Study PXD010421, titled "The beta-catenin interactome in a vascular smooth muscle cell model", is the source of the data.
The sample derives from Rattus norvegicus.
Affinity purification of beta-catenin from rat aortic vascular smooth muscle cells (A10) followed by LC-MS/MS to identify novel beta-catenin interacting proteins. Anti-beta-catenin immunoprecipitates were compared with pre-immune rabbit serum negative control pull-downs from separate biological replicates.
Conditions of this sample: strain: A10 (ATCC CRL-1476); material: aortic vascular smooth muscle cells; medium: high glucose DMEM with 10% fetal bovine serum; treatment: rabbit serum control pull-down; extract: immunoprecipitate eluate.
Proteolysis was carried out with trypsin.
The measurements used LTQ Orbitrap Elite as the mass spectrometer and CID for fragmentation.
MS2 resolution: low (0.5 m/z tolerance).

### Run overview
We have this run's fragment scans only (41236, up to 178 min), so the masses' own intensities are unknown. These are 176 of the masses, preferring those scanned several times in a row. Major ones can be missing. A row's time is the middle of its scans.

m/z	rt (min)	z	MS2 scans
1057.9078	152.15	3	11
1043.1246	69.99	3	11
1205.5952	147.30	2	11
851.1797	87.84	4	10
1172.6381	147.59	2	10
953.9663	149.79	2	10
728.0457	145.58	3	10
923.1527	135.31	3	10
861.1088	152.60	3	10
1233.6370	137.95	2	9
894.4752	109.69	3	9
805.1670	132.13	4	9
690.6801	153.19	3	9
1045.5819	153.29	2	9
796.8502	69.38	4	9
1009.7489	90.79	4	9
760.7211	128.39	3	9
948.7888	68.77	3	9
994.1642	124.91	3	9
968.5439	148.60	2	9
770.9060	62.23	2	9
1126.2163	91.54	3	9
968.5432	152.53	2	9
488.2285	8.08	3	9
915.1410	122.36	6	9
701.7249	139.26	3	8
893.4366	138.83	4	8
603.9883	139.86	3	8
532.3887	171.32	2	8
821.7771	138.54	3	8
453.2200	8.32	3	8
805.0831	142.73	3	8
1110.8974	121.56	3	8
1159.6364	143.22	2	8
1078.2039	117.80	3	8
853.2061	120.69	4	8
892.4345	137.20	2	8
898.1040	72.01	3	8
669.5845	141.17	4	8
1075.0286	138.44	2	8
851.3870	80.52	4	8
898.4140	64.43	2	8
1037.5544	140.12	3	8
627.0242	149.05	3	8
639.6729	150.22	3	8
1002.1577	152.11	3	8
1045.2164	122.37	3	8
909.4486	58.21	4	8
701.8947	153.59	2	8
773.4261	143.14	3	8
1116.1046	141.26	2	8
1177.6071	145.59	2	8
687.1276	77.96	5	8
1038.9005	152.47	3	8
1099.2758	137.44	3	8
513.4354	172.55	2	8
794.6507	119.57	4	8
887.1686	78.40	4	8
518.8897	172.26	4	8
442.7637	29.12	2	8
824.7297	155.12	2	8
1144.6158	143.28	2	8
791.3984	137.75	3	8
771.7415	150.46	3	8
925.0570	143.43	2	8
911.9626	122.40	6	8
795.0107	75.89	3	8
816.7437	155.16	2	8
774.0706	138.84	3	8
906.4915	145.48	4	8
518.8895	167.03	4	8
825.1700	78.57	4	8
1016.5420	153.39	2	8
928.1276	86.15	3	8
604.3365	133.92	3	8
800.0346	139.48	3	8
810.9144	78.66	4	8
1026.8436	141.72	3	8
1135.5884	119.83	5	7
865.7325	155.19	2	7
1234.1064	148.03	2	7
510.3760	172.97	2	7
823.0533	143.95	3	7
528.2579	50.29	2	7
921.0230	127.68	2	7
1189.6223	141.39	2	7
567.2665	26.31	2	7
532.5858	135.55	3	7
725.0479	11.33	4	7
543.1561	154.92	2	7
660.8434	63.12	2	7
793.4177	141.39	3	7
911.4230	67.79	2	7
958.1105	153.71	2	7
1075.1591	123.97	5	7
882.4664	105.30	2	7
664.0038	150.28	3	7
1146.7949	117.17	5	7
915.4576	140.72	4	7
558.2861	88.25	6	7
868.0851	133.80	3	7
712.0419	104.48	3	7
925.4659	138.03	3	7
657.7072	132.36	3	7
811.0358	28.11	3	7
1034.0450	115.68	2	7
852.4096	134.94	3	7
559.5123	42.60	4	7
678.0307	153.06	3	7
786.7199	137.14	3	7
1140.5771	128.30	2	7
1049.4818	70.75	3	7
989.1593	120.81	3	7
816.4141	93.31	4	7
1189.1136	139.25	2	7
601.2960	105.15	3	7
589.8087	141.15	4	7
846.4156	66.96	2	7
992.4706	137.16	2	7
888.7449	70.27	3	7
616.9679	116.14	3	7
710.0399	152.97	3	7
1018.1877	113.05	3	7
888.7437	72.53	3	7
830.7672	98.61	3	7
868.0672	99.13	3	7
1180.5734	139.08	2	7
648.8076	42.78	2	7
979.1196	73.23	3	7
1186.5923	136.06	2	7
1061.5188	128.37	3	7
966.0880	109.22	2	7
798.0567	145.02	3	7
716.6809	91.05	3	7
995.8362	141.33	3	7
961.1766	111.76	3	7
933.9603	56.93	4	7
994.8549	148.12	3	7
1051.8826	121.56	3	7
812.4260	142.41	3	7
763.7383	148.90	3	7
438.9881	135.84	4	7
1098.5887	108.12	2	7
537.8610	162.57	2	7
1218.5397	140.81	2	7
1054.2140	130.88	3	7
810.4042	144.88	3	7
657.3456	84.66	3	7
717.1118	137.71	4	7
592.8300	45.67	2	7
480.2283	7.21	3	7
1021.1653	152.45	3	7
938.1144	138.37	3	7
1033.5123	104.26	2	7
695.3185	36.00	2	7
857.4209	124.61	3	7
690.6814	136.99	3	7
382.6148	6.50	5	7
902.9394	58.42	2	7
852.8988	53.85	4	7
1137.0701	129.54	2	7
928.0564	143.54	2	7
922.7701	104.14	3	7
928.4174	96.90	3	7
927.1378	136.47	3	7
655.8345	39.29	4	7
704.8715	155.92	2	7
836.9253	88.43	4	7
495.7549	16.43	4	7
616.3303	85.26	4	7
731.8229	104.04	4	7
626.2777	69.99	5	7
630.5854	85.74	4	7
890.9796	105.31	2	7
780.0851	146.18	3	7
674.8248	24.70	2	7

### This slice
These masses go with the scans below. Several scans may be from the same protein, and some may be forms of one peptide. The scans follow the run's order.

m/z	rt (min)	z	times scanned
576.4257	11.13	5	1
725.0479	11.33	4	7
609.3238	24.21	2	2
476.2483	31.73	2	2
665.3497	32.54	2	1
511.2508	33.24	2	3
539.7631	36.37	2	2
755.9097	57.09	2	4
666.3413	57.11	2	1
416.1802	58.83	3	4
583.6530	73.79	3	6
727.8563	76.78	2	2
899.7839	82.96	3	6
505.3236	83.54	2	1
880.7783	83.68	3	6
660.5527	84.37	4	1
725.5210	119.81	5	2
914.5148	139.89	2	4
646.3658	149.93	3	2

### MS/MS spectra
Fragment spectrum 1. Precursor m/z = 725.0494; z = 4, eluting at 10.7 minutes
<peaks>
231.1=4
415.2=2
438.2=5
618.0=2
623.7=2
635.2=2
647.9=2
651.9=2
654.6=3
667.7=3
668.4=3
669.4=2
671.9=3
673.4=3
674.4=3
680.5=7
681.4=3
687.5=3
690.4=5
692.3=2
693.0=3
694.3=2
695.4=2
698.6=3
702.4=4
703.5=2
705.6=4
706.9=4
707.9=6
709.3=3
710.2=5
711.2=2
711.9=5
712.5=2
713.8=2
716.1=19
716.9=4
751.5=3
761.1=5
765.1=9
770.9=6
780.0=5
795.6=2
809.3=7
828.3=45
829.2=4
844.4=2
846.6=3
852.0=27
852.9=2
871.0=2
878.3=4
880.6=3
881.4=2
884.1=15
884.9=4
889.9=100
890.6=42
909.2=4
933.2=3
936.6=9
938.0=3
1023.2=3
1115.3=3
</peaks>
Peptide candidates:
- TENAGDQHGGGGGGGSGAAGGGGGENYDDPH(+57.02)K	moderate, 65%
Annotated peaks: 438.2 is y3; 668.4 is y5; 780.0 is y16^2; 828.3 is y28^3; 889.9 is y30^3; 231.1 is b2; 884.1 is b23^2; 716.1 is y14^2 or b7; 765.1 is y26-NH3^3 or y26-H2O^3; 852.0 is y18^2 or y29^3

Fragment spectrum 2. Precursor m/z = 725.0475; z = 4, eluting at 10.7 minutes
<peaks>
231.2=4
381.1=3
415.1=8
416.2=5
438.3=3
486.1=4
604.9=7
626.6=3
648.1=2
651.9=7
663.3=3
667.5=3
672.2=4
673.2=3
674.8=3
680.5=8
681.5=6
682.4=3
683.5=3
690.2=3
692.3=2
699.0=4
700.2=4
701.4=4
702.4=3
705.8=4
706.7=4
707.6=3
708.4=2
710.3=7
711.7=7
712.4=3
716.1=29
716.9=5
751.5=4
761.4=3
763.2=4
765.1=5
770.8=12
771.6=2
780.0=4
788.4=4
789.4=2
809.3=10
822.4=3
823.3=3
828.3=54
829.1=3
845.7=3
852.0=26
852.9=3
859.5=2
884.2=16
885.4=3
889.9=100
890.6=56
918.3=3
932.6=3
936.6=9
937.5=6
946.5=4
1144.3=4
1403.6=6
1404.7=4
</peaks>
Peptide candidates:
- TENAGDQHGGGGGGGSGAAGGGGGENYDDPH(+57.02)K	very weak, 30%
- TENAGDQH(+57.02)GGGGGGGSGAAGGGGGENYDDPHK	very weak, 10%
- TENAGDQHGGGGGGGSGAAGGGGGE(+57.02)NYDDPHK	very weak, 10%
- TENAGDQHGGGGGGGSGAAGGGGGENYD(+57.02)DPHK	very weak, 5%
The doubt is over which residue is modified.
Annotated peaks for the first candidate: 438.3 is y3; 780.0 is y16^2; 852.0 is y18^2; 809.3 is y27^3; 828.3 is y28^3; 889.9 is y30^3; 231.2 is b2; 699.0 is b17^2; 884.2 is b23^2; 716.1 is b7 or y14^2; 770.8 is y26^3 or y16-H2O^2

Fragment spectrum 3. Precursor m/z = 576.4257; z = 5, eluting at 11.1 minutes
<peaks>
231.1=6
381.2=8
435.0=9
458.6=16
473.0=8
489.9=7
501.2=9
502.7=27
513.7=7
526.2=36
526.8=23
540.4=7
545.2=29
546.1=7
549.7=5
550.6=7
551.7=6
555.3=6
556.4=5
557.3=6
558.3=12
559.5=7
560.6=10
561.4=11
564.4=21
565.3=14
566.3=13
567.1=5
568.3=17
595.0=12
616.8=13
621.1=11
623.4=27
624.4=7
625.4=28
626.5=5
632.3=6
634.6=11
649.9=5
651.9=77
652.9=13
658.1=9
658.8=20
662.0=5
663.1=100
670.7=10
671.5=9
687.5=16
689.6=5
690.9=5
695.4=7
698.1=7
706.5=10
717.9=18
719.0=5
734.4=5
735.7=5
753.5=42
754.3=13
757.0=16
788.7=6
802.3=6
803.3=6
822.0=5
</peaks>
Peptide candidates:
- TENAGDQHGGGGGGGSGAAGGGGGENYDDPHK + a calcium ion in place of two protons (+37.947 Da) (site open)	strong, 90%
Annotated peaks: 381.2 is y3; 595.0 is y11^2; 623.4 is y12^2; 651.9 is y13^2; 687.5 is y14^2; 625.4 is y22^3; 231.1 is b2; 473.0 is b5; 717.9 is b17^2; 753.5 is b18^2

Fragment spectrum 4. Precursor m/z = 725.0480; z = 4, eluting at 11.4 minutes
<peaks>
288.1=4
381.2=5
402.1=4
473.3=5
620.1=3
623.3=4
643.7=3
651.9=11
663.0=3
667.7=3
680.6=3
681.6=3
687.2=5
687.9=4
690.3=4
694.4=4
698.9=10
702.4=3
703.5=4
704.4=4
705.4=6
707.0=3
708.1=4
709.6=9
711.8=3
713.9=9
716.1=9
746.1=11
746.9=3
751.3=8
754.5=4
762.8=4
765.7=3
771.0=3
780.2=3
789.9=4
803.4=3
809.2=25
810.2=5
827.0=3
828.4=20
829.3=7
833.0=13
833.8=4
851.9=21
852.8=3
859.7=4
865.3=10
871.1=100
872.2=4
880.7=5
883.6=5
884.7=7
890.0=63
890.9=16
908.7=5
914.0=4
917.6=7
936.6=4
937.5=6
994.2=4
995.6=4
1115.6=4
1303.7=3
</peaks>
Against scan 3, this peptide measures about 19.07 Da heavier. The peaks in common include scan 3's y3 and y13^2. Shifted by that mass, divided by the ion's charge: that scan's b18^2 to 762.8.
Peptide candidates:
- (+57.02)-TENAGDQHGGGGGGGSGAAGGGGGENYDDPHK	weak, 60%
- TE(+57.02)NAGDQHGGGGGGGSGAAGGGGGENYDDPHK	very weak, 5%
The doubt is over which residue is modified.
Annotated peaks for the first candidate: 381.2 is y3; 651.9 is y13^2; 751.3 is y16^2; 851.9 is y19^2; 880.7 is y20^2; 937.5 is y22^2; 809.2 is y28^3; 833.0 is y29^3; 871.1 is y30^3; 288.1 is b2; 402.1 is b3; 473.3 is b4; 698.9 is b16^2; 762.8 is b18^2

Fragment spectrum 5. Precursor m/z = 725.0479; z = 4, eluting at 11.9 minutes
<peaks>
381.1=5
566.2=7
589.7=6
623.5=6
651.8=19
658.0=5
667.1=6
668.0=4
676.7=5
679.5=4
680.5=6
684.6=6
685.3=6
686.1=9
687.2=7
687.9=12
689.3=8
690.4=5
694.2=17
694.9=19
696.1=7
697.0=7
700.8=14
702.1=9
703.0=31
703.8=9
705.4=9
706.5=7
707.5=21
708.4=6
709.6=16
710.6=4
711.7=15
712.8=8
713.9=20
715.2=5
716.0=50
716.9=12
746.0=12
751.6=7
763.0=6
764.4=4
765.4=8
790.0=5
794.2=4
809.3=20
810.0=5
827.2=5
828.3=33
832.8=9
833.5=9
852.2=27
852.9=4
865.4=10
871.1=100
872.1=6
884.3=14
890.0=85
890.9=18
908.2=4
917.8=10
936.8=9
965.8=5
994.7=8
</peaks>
Peptide candidates:
- TENAGDQH(+57.02)GGGGGGGSGAAGGGGGENYDDPHK	very weak, 30%
- (+57.02)-TENAGDQHGGGGGGGSGAAGGGGGENYDDPHK	very weak, 20%
- TE(+57.02)NAGDQHGGGGGGGSGAAGGGGGENYDDPHK	very weak, 10%
- TENAGD(+57.02)QHGGGGGGGSGAAGGGGGENYDDPHK	very weak, 5%
The doubt is over which residue is modified.
Annotated peaks for the first candidate: 381.1 is y3; 651.8 is y13^2; 852.2 is y19^2; 809.3 is y27^3; 828.3 is y28^3; 890.0 is y30^3; 716.0 is b7; 763.0 is b18^2; 716.9 is b7 isotope

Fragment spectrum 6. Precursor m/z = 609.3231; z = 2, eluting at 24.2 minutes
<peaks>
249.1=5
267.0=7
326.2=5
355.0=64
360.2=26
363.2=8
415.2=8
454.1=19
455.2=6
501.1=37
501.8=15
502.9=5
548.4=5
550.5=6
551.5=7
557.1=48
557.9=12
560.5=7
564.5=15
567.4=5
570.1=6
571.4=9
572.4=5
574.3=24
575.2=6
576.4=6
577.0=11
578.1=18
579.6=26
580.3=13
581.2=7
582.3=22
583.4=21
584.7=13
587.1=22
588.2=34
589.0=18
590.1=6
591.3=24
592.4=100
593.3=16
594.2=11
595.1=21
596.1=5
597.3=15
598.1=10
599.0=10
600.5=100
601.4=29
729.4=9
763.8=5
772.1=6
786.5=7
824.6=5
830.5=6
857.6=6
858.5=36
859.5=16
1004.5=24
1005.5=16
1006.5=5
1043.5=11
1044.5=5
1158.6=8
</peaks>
Peptide candidates:
- (+57.02)-RPTGLFEGQR	weak, 55%
Annotated peaks: 360.2 is y3; 1004.5 is y9; 582.3 is b5; 729.4 is b6; 858.5 is b7; 1043.5 is b9; 830.5 is a7; 600.5 is precursor-H2O^2; 859.5 is b7 isotope; 1005.5 is y9 isotope; 1044.5 is b9 isotope

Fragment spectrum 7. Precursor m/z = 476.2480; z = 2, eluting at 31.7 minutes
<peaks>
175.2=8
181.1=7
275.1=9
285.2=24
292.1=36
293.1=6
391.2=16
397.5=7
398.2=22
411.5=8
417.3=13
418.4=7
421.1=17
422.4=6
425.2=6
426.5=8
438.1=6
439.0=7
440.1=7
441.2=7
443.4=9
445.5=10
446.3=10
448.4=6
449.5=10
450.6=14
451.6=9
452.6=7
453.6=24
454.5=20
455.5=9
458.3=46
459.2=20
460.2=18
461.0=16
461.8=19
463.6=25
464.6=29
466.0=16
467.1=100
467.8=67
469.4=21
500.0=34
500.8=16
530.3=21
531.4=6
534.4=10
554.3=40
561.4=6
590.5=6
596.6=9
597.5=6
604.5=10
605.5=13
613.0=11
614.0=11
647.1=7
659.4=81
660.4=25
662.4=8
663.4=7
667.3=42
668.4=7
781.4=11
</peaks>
Peptide candidates:
- (+57.02)-INLYTDR	strong, 90%
Annotated peaks: 175.2 is y1; 391.2 is y3; 554.3 is y4; 667.3 is y5; 781.4 is y6; 285.2 is b2; 398.2 is b3; 561.4 is b4; 662.4 is b5; 467.1 is precursor-H2O^2; 668.4 is y5 isotope

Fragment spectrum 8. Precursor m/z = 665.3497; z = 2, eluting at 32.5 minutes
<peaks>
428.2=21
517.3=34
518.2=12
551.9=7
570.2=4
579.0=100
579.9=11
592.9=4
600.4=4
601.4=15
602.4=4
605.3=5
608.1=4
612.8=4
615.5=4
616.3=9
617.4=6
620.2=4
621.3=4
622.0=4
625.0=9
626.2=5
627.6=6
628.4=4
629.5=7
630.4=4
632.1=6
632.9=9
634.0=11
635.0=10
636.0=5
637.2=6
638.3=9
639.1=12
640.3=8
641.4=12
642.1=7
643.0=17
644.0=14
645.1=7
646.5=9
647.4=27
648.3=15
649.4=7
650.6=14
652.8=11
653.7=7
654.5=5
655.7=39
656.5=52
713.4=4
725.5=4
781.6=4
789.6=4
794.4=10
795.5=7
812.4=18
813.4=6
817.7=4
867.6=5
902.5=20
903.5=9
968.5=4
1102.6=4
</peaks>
Peptide candidates: no confident match

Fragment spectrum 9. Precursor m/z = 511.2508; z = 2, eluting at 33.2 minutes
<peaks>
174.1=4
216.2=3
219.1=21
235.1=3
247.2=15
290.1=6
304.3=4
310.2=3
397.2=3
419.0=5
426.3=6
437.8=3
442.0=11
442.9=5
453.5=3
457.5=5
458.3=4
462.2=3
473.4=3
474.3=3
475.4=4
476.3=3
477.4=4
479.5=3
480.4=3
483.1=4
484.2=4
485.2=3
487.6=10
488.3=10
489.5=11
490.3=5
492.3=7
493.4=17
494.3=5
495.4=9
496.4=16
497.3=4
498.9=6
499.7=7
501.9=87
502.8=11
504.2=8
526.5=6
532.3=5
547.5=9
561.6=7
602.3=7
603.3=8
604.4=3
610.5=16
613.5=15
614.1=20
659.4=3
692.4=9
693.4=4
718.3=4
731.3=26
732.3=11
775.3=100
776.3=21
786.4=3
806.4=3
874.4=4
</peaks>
Peptide candidates:
- FVGDADLER	very strong, 98%
Annotated peaks: 532.3 is y4; 603.3 is y5; 775.3 is y7; 874.4 is y8; 247.2 is b2; 219.1 is a2; 501.9 is precursor-H2O^2; 604.4 is y5 isotope; 776.3 is y7 isotope

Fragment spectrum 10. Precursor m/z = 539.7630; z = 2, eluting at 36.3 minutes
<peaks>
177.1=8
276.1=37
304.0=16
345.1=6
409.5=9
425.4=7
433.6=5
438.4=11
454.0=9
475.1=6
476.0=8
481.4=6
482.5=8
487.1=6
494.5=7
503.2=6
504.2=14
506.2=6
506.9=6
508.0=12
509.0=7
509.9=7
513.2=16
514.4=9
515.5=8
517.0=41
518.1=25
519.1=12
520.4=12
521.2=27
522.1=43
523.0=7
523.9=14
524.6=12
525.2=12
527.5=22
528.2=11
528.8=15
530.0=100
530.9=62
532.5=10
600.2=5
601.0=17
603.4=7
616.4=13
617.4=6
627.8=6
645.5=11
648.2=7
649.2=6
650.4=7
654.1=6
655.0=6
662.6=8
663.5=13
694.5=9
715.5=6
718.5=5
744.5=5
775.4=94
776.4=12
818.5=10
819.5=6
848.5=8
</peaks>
Peptide candidates:
- (+57.02)-FVGDADLER	weak, 60%
Annotated peaks: 603.4 is y5; 718.5 is y6; 775.4 is y7; 476.0 is b4; 177.1 is a1; 276.1 is a2; 304.0 is y2 or b2; 776.4 is y7 isotope

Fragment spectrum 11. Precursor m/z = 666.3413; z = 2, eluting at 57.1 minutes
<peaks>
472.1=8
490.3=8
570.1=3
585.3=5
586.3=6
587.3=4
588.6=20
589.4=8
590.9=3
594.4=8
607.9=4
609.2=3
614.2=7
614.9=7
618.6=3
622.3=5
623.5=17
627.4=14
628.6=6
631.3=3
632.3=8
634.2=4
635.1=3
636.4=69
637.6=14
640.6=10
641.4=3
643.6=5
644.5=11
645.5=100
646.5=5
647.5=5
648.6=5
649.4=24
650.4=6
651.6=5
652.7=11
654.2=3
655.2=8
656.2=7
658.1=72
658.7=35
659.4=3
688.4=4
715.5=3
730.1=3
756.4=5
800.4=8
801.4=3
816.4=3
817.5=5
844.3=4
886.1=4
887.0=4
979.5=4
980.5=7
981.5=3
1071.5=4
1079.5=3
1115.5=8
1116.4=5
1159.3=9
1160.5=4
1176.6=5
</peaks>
Peptide candidates:
- (+57.02)-VPVYETPAGWR	strong, 90%
Annotated peaks: 586.3 is y5; 816.4 is y7; 979.5 is y8; 588.6 is y10^2; 645.5 is b5; 627.4 is b5-H2O; 646.5 is b5 isotope

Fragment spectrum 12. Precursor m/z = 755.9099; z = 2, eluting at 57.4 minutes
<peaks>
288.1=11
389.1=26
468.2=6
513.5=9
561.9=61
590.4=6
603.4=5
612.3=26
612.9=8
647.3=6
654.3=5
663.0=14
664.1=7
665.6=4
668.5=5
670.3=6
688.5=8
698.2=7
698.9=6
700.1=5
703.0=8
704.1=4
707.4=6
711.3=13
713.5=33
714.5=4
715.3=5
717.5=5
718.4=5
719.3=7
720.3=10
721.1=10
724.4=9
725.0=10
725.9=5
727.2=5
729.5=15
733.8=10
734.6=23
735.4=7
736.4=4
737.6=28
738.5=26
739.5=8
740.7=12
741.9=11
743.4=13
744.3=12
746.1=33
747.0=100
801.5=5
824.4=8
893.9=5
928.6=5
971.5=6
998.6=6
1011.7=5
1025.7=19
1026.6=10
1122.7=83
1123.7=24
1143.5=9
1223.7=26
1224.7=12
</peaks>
Peptide candidates:
- (+57.02)-TETPPPLASLNVSK	very weak, 25%
- TE(+57.02)TPPPLASLNVSK	very weak, 10%
The doubt is over which residue is modified.
Annotated peaks for the first candidate: 647.3 is y6; 928.6 is y9; 1025.7 is y10; 513.5 is y10^2; 1122.7 is y11; 561.9 is y11^2; 1223.7 is y12; 612.3 is y12^2; 288.1 is b2; 389.1 is b3; 468.2 is b4-H2O; 747.0 is precursor-H2O^2; 1026.6 is y10 isotope; 1123.7 is y11 isotope; 1224.7 is y12 isotope

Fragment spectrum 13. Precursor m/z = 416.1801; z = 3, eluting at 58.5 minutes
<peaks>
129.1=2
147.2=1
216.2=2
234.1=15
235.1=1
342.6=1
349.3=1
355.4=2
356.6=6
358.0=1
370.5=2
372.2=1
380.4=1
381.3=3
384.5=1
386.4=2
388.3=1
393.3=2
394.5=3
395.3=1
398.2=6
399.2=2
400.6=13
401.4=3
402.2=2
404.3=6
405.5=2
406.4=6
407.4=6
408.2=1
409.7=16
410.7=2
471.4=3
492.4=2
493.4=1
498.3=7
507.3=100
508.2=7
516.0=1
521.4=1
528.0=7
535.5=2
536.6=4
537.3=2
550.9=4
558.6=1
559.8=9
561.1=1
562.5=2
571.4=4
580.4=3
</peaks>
Peptide candidates:
- SSSGLLEWDSK plus a calcium ion in place of two protons (+37.947 Da), site not determined	strong, 90%
Annotated peaks: 234.1 is y2; 535.5 is y4; 580.4 is y10^2; 356.6 is b7^2; 507.3 is b9^2; 550.9 is b10^2; 129.1 is y1-H2O

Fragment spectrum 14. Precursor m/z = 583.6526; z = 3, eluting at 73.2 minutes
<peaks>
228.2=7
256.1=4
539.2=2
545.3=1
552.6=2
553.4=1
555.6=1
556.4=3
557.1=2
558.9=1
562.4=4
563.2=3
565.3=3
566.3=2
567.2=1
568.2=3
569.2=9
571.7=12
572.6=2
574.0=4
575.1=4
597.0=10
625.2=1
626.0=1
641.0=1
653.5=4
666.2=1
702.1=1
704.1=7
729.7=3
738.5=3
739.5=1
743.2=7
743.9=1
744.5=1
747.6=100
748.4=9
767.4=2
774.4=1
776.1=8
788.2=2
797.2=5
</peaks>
Peptide candidates:
- VVKAASGALRNLAVDAR with a calcium ion in place of two protons (+37.947 Da) (unlocalised)	weak, 40%
Annotated peaks: 569.2 is y5; 597.0 is y11^2; 776.1 is y15^2; 556.4 is b6; 228.2 is y2-H2O

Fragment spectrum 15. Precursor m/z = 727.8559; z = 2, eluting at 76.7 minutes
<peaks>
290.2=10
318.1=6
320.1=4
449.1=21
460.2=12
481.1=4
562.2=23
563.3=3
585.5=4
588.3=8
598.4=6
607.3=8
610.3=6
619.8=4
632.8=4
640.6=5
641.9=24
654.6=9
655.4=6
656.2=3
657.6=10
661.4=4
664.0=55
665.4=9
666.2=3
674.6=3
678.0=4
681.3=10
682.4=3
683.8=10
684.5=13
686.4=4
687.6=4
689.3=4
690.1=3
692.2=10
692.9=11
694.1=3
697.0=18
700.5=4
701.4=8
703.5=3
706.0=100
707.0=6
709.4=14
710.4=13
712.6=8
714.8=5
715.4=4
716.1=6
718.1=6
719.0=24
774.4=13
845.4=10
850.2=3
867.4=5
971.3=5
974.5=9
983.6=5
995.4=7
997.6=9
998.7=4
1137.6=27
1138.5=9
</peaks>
Peptide candidates:
- (+57.02)-FIYEAWQGVER	moderate, 70%
Annotated peaks: 460.2 is y4; 588.3 is y5; 774.4 is y6; 845.4 is y7; 974.5 is y8; 1137.6 is y9; 318.1 is b2; 481.1 is b3; 610.3 is b4; 681.3 is b5; 867.4 is b6; 995.4 is b7; 290.2 is a2; 719.0 is precursor-H2O^2; 682.4 is b5 isotope; 1138.5 is y9 isotope

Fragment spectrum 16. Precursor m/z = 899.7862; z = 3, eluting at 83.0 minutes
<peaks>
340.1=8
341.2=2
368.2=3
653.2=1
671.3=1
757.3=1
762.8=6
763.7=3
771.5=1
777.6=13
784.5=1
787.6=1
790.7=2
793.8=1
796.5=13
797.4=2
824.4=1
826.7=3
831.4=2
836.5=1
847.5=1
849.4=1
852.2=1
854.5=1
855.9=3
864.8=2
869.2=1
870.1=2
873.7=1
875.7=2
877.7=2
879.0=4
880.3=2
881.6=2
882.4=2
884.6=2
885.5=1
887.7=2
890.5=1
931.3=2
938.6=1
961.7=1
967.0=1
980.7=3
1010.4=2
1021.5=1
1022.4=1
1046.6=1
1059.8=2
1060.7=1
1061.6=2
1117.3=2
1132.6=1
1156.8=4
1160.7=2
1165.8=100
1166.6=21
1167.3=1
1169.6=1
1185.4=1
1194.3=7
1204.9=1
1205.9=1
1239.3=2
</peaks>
Peptide candidates:
- (+57.02)-YFPDGTVTWQVDGKPLTTGIETSK	very weak, 35%
Annotated peaks: 880.3 is y16^2; 980.7 is y18^2; 1059.8 is y20^2; 1117.3 is y21^2; 1165.8 is y22^2; 777.6 is y22^3; 368.2 is b2; 340.1 is a2

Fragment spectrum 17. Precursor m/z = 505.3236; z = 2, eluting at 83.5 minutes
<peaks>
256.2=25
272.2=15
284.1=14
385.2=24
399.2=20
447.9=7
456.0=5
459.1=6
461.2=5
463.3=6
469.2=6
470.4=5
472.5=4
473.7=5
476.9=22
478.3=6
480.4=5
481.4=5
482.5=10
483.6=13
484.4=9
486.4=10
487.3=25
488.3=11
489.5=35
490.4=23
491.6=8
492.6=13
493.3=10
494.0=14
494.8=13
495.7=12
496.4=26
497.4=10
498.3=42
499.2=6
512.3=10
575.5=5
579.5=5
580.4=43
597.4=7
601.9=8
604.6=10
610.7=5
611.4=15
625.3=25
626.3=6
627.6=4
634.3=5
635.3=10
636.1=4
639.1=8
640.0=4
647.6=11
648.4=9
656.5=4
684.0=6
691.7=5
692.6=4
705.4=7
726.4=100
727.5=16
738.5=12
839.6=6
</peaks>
Peptide candidates:
- (+57.02)-IIDLIIPR	strong, 85%
Annotated peaks: 272.2 is y2; 385.2 is y3; 498.3 is y4; 611.4 is y5; 726.4 is y6; 839.6 is y7; 284.1 is b2; 399.2 is b3; 512.3 is b4; 625.3 is b5; 738.5 is b6; 256.2 is a2; 597.4 is a5; 496.4 is precursor-H2O^2; 499.2 is y4 isotope; 626.3 is b5 isotope; 727.5 is y6 isotope

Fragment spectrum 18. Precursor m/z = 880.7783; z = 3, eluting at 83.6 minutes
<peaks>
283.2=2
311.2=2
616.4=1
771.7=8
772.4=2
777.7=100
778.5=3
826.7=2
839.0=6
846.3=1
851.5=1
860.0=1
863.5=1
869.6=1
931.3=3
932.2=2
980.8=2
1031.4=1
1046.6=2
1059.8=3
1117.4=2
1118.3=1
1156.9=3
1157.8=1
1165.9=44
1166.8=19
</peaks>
Peptide candidates:
- YFPDGTVTWQVDGKPLTTGIETSK	strong, 90%
Annotated peaks: 1046.6 is y10; 1059.8 is y20^2; 1165.9 is y22^2; 777.7 is y22^3; 771.7 is y22-H2O^3

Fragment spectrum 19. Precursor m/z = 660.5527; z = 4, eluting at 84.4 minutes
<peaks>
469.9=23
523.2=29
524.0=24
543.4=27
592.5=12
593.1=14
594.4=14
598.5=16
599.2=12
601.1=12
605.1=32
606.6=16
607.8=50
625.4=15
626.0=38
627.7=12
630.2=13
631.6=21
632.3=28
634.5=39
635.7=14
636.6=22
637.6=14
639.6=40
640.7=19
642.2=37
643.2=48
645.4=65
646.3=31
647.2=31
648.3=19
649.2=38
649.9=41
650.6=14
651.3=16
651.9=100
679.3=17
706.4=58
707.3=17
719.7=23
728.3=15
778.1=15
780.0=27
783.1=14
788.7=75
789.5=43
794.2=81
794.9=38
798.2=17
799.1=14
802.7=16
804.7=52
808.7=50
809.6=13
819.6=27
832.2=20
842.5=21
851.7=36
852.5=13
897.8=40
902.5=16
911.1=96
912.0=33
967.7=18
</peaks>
Peptide candidates:
- DTSNHFHVFVGDLSPEITTEDIK + a calcium ion in place of two protons (+37.947 Da) (site open)	strong, 90%
Annotated peaks: 605.1 is y5; 706.4 is y6; 819.6 is y7; 728.3 is y13^2; 778.1 is y14^2; 851.7 is y15^2; 808.7 is y21^3; 469.9 is b8^2; 543.4 is b9^2; 593.1 is b10^2; 798.2 is b14^2; 911.1 is b16^2; 607.8 is b16^3; 967.7 is b17^2; 794.2 is b21^3; 707.3 is y6 isotope

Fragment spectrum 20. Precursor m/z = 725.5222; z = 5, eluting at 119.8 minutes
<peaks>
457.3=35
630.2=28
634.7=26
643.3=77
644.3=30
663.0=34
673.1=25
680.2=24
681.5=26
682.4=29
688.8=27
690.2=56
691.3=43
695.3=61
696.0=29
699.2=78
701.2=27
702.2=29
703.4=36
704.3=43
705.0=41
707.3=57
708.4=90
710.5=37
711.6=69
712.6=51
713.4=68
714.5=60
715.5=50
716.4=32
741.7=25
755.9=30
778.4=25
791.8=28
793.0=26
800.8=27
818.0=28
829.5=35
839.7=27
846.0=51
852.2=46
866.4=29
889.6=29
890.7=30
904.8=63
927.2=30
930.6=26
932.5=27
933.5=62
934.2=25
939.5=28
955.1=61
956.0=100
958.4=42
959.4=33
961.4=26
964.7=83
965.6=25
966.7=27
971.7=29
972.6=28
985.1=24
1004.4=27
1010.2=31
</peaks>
Peptide candidates:
- HDSEQDNSDNNTIFVQGLGENVTIESVADYFK and a potassium ion in place of a proton (+37.956 Da), position not fixed by the fragments	weak, 40%
Annotated peaks: 457.3 is y3; 643.3 is y5; 829.5 is y7; 958.4 is y8; 890.7 is y16^2; 644.3 is y5 isotope

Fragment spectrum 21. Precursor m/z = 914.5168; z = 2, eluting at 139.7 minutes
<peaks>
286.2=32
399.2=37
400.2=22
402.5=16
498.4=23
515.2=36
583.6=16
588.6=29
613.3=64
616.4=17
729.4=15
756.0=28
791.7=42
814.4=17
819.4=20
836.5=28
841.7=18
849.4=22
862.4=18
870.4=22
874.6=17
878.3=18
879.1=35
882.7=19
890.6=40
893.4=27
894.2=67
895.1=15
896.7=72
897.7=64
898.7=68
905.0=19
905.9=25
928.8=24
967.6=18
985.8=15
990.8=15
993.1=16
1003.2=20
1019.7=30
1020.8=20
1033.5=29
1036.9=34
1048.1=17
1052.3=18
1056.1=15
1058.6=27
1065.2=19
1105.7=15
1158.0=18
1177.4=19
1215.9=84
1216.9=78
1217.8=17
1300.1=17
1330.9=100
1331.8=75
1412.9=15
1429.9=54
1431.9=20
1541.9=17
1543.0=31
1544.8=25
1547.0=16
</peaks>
Peptide candidates:
- (+57.02)-VEIVDPVDIYLNLLR	strong, 85%
Annotated peaks: 515.2 is y4; 791.7 is y6; 1019.7 is y8; 1215.9 is y10; 1330.9 is y11; 1429.9 is y12; 1543.0 is y13; 836.5 is y14^2; 286.2 is b2; 399.2 is b3; 498.4 is b4; 613.3 is b5; 1412.9 is y12-NH3; 905.9 is precursor-H2O^2; 1020.8 is y8 isotope; 1216.9 is y10 isotope; 1331.8 is y11 isotope

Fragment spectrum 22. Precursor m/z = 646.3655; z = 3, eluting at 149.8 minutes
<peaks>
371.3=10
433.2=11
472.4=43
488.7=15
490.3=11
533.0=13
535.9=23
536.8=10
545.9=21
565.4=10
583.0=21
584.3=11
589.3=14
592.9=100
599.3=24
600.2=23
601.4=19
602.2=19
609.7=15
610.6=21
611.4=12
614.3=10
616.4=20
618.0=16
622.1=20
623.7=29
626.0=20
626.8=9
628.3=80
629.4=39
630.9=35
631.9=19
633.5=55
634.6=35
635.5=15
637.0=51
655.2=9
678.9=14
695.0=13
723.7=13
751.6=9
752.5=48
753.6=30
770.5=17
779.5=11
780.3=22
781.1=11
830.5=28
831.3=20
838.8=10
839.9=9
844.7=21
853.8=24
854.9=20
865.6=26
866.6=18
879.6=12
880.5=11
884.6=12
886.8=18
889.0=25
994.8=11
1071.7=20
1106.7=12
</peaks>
Peptide candidates: unassigned

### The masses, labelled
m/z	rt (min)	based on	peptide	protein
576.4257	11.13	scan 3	TENAGDQHGGGGGGGSGAAGGGGGENYDDPHK plus a calcium ion in place of two protons (+37.947 Da), site not determined	Hnrnpl
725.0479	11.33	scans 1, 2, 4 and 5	TENAGDQHGGGGGGGSGAAGGGGGENYDDPH(+57.02)K (uncertain)	Hnrnpl, if the peptide is right
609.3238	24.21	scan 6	(+57.02)-RPTGLFEGQR (uncertain)	Pgm5, if the peptide is right
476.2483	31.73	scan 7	(+57.02)-INLYTDR	Fus
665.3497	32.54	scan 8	not assigned	-
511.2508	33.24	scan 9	FVGDADLER	Ctnnd1
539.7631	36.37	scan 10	(+57.02)-FVGDADLER (uncertain)	Ctnnd1, if the peptide is right
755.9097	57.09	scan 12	(+57.02)-TETPPPLASLNVSK (only a guess)	Lsm12, if the peptide is right
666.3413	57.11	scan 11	(+57.02)-VPVYETPAGWR	Pgm5
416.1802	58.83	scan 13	SSSGLLEWDSK, carrying a calcium ion in place of two protons (+37.947 Da) at an undetermined site	Hnrnpl
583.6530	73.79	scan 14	VVKAASGALRNLAVDAR plus a calcium ion in place of two protons (+37.947 Da), site not determined (only a guess)	Ctnnd1, if the peptide is right
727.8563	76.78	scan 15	(+57.02)-FIYEAWQGVER (uncertain)	Mcrip1, if the peptide is right
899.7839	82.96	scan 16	(+57.02)-YFPDGTVTWQVDGKPLTTGIETSK (only a guess)	-
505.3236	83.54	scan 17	(+57.02)-IIDLIIPR	Aldh18a1
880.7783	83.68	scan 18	YFPDGTVTWQVDGKPLTTGIETSK	-
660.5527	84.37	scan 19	DTSNHFHVFVGDLSPEITTEDIK plus a calcium ion in place of two protons (+37.947 Da), site not determined	Tial1
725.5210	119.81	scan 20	HDSEQDNSDNNTIFVQGLGENVTIESVADYFK with a potassium ion in place of a proton (+37.956 Da); the site is not settled (only a guess)	Fus, if the peptide is right
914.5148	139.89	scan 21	(+57.02)-VEIVDPVDIYLNLLR	Pgm5
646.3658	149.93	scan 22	not assigned	-

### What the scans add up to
- Scans 3 and 13: 2 peptides of Heterogeneous nuclear ribonucleoprotein L (Hnrnpl, F1LQ48). These scans cover residues 63-94 and 576-586 of its 623 residues. Scans 1, 2, 4 and 5 may belong here too.
- Scans 11 and 21: 2 peptides of Phosphoglucomutase-like protein 5 (Pgm5, D3ZVR9). These scans cover residues 191-205 and 355-365 of its 567 residues. Scan 6 may belong here too.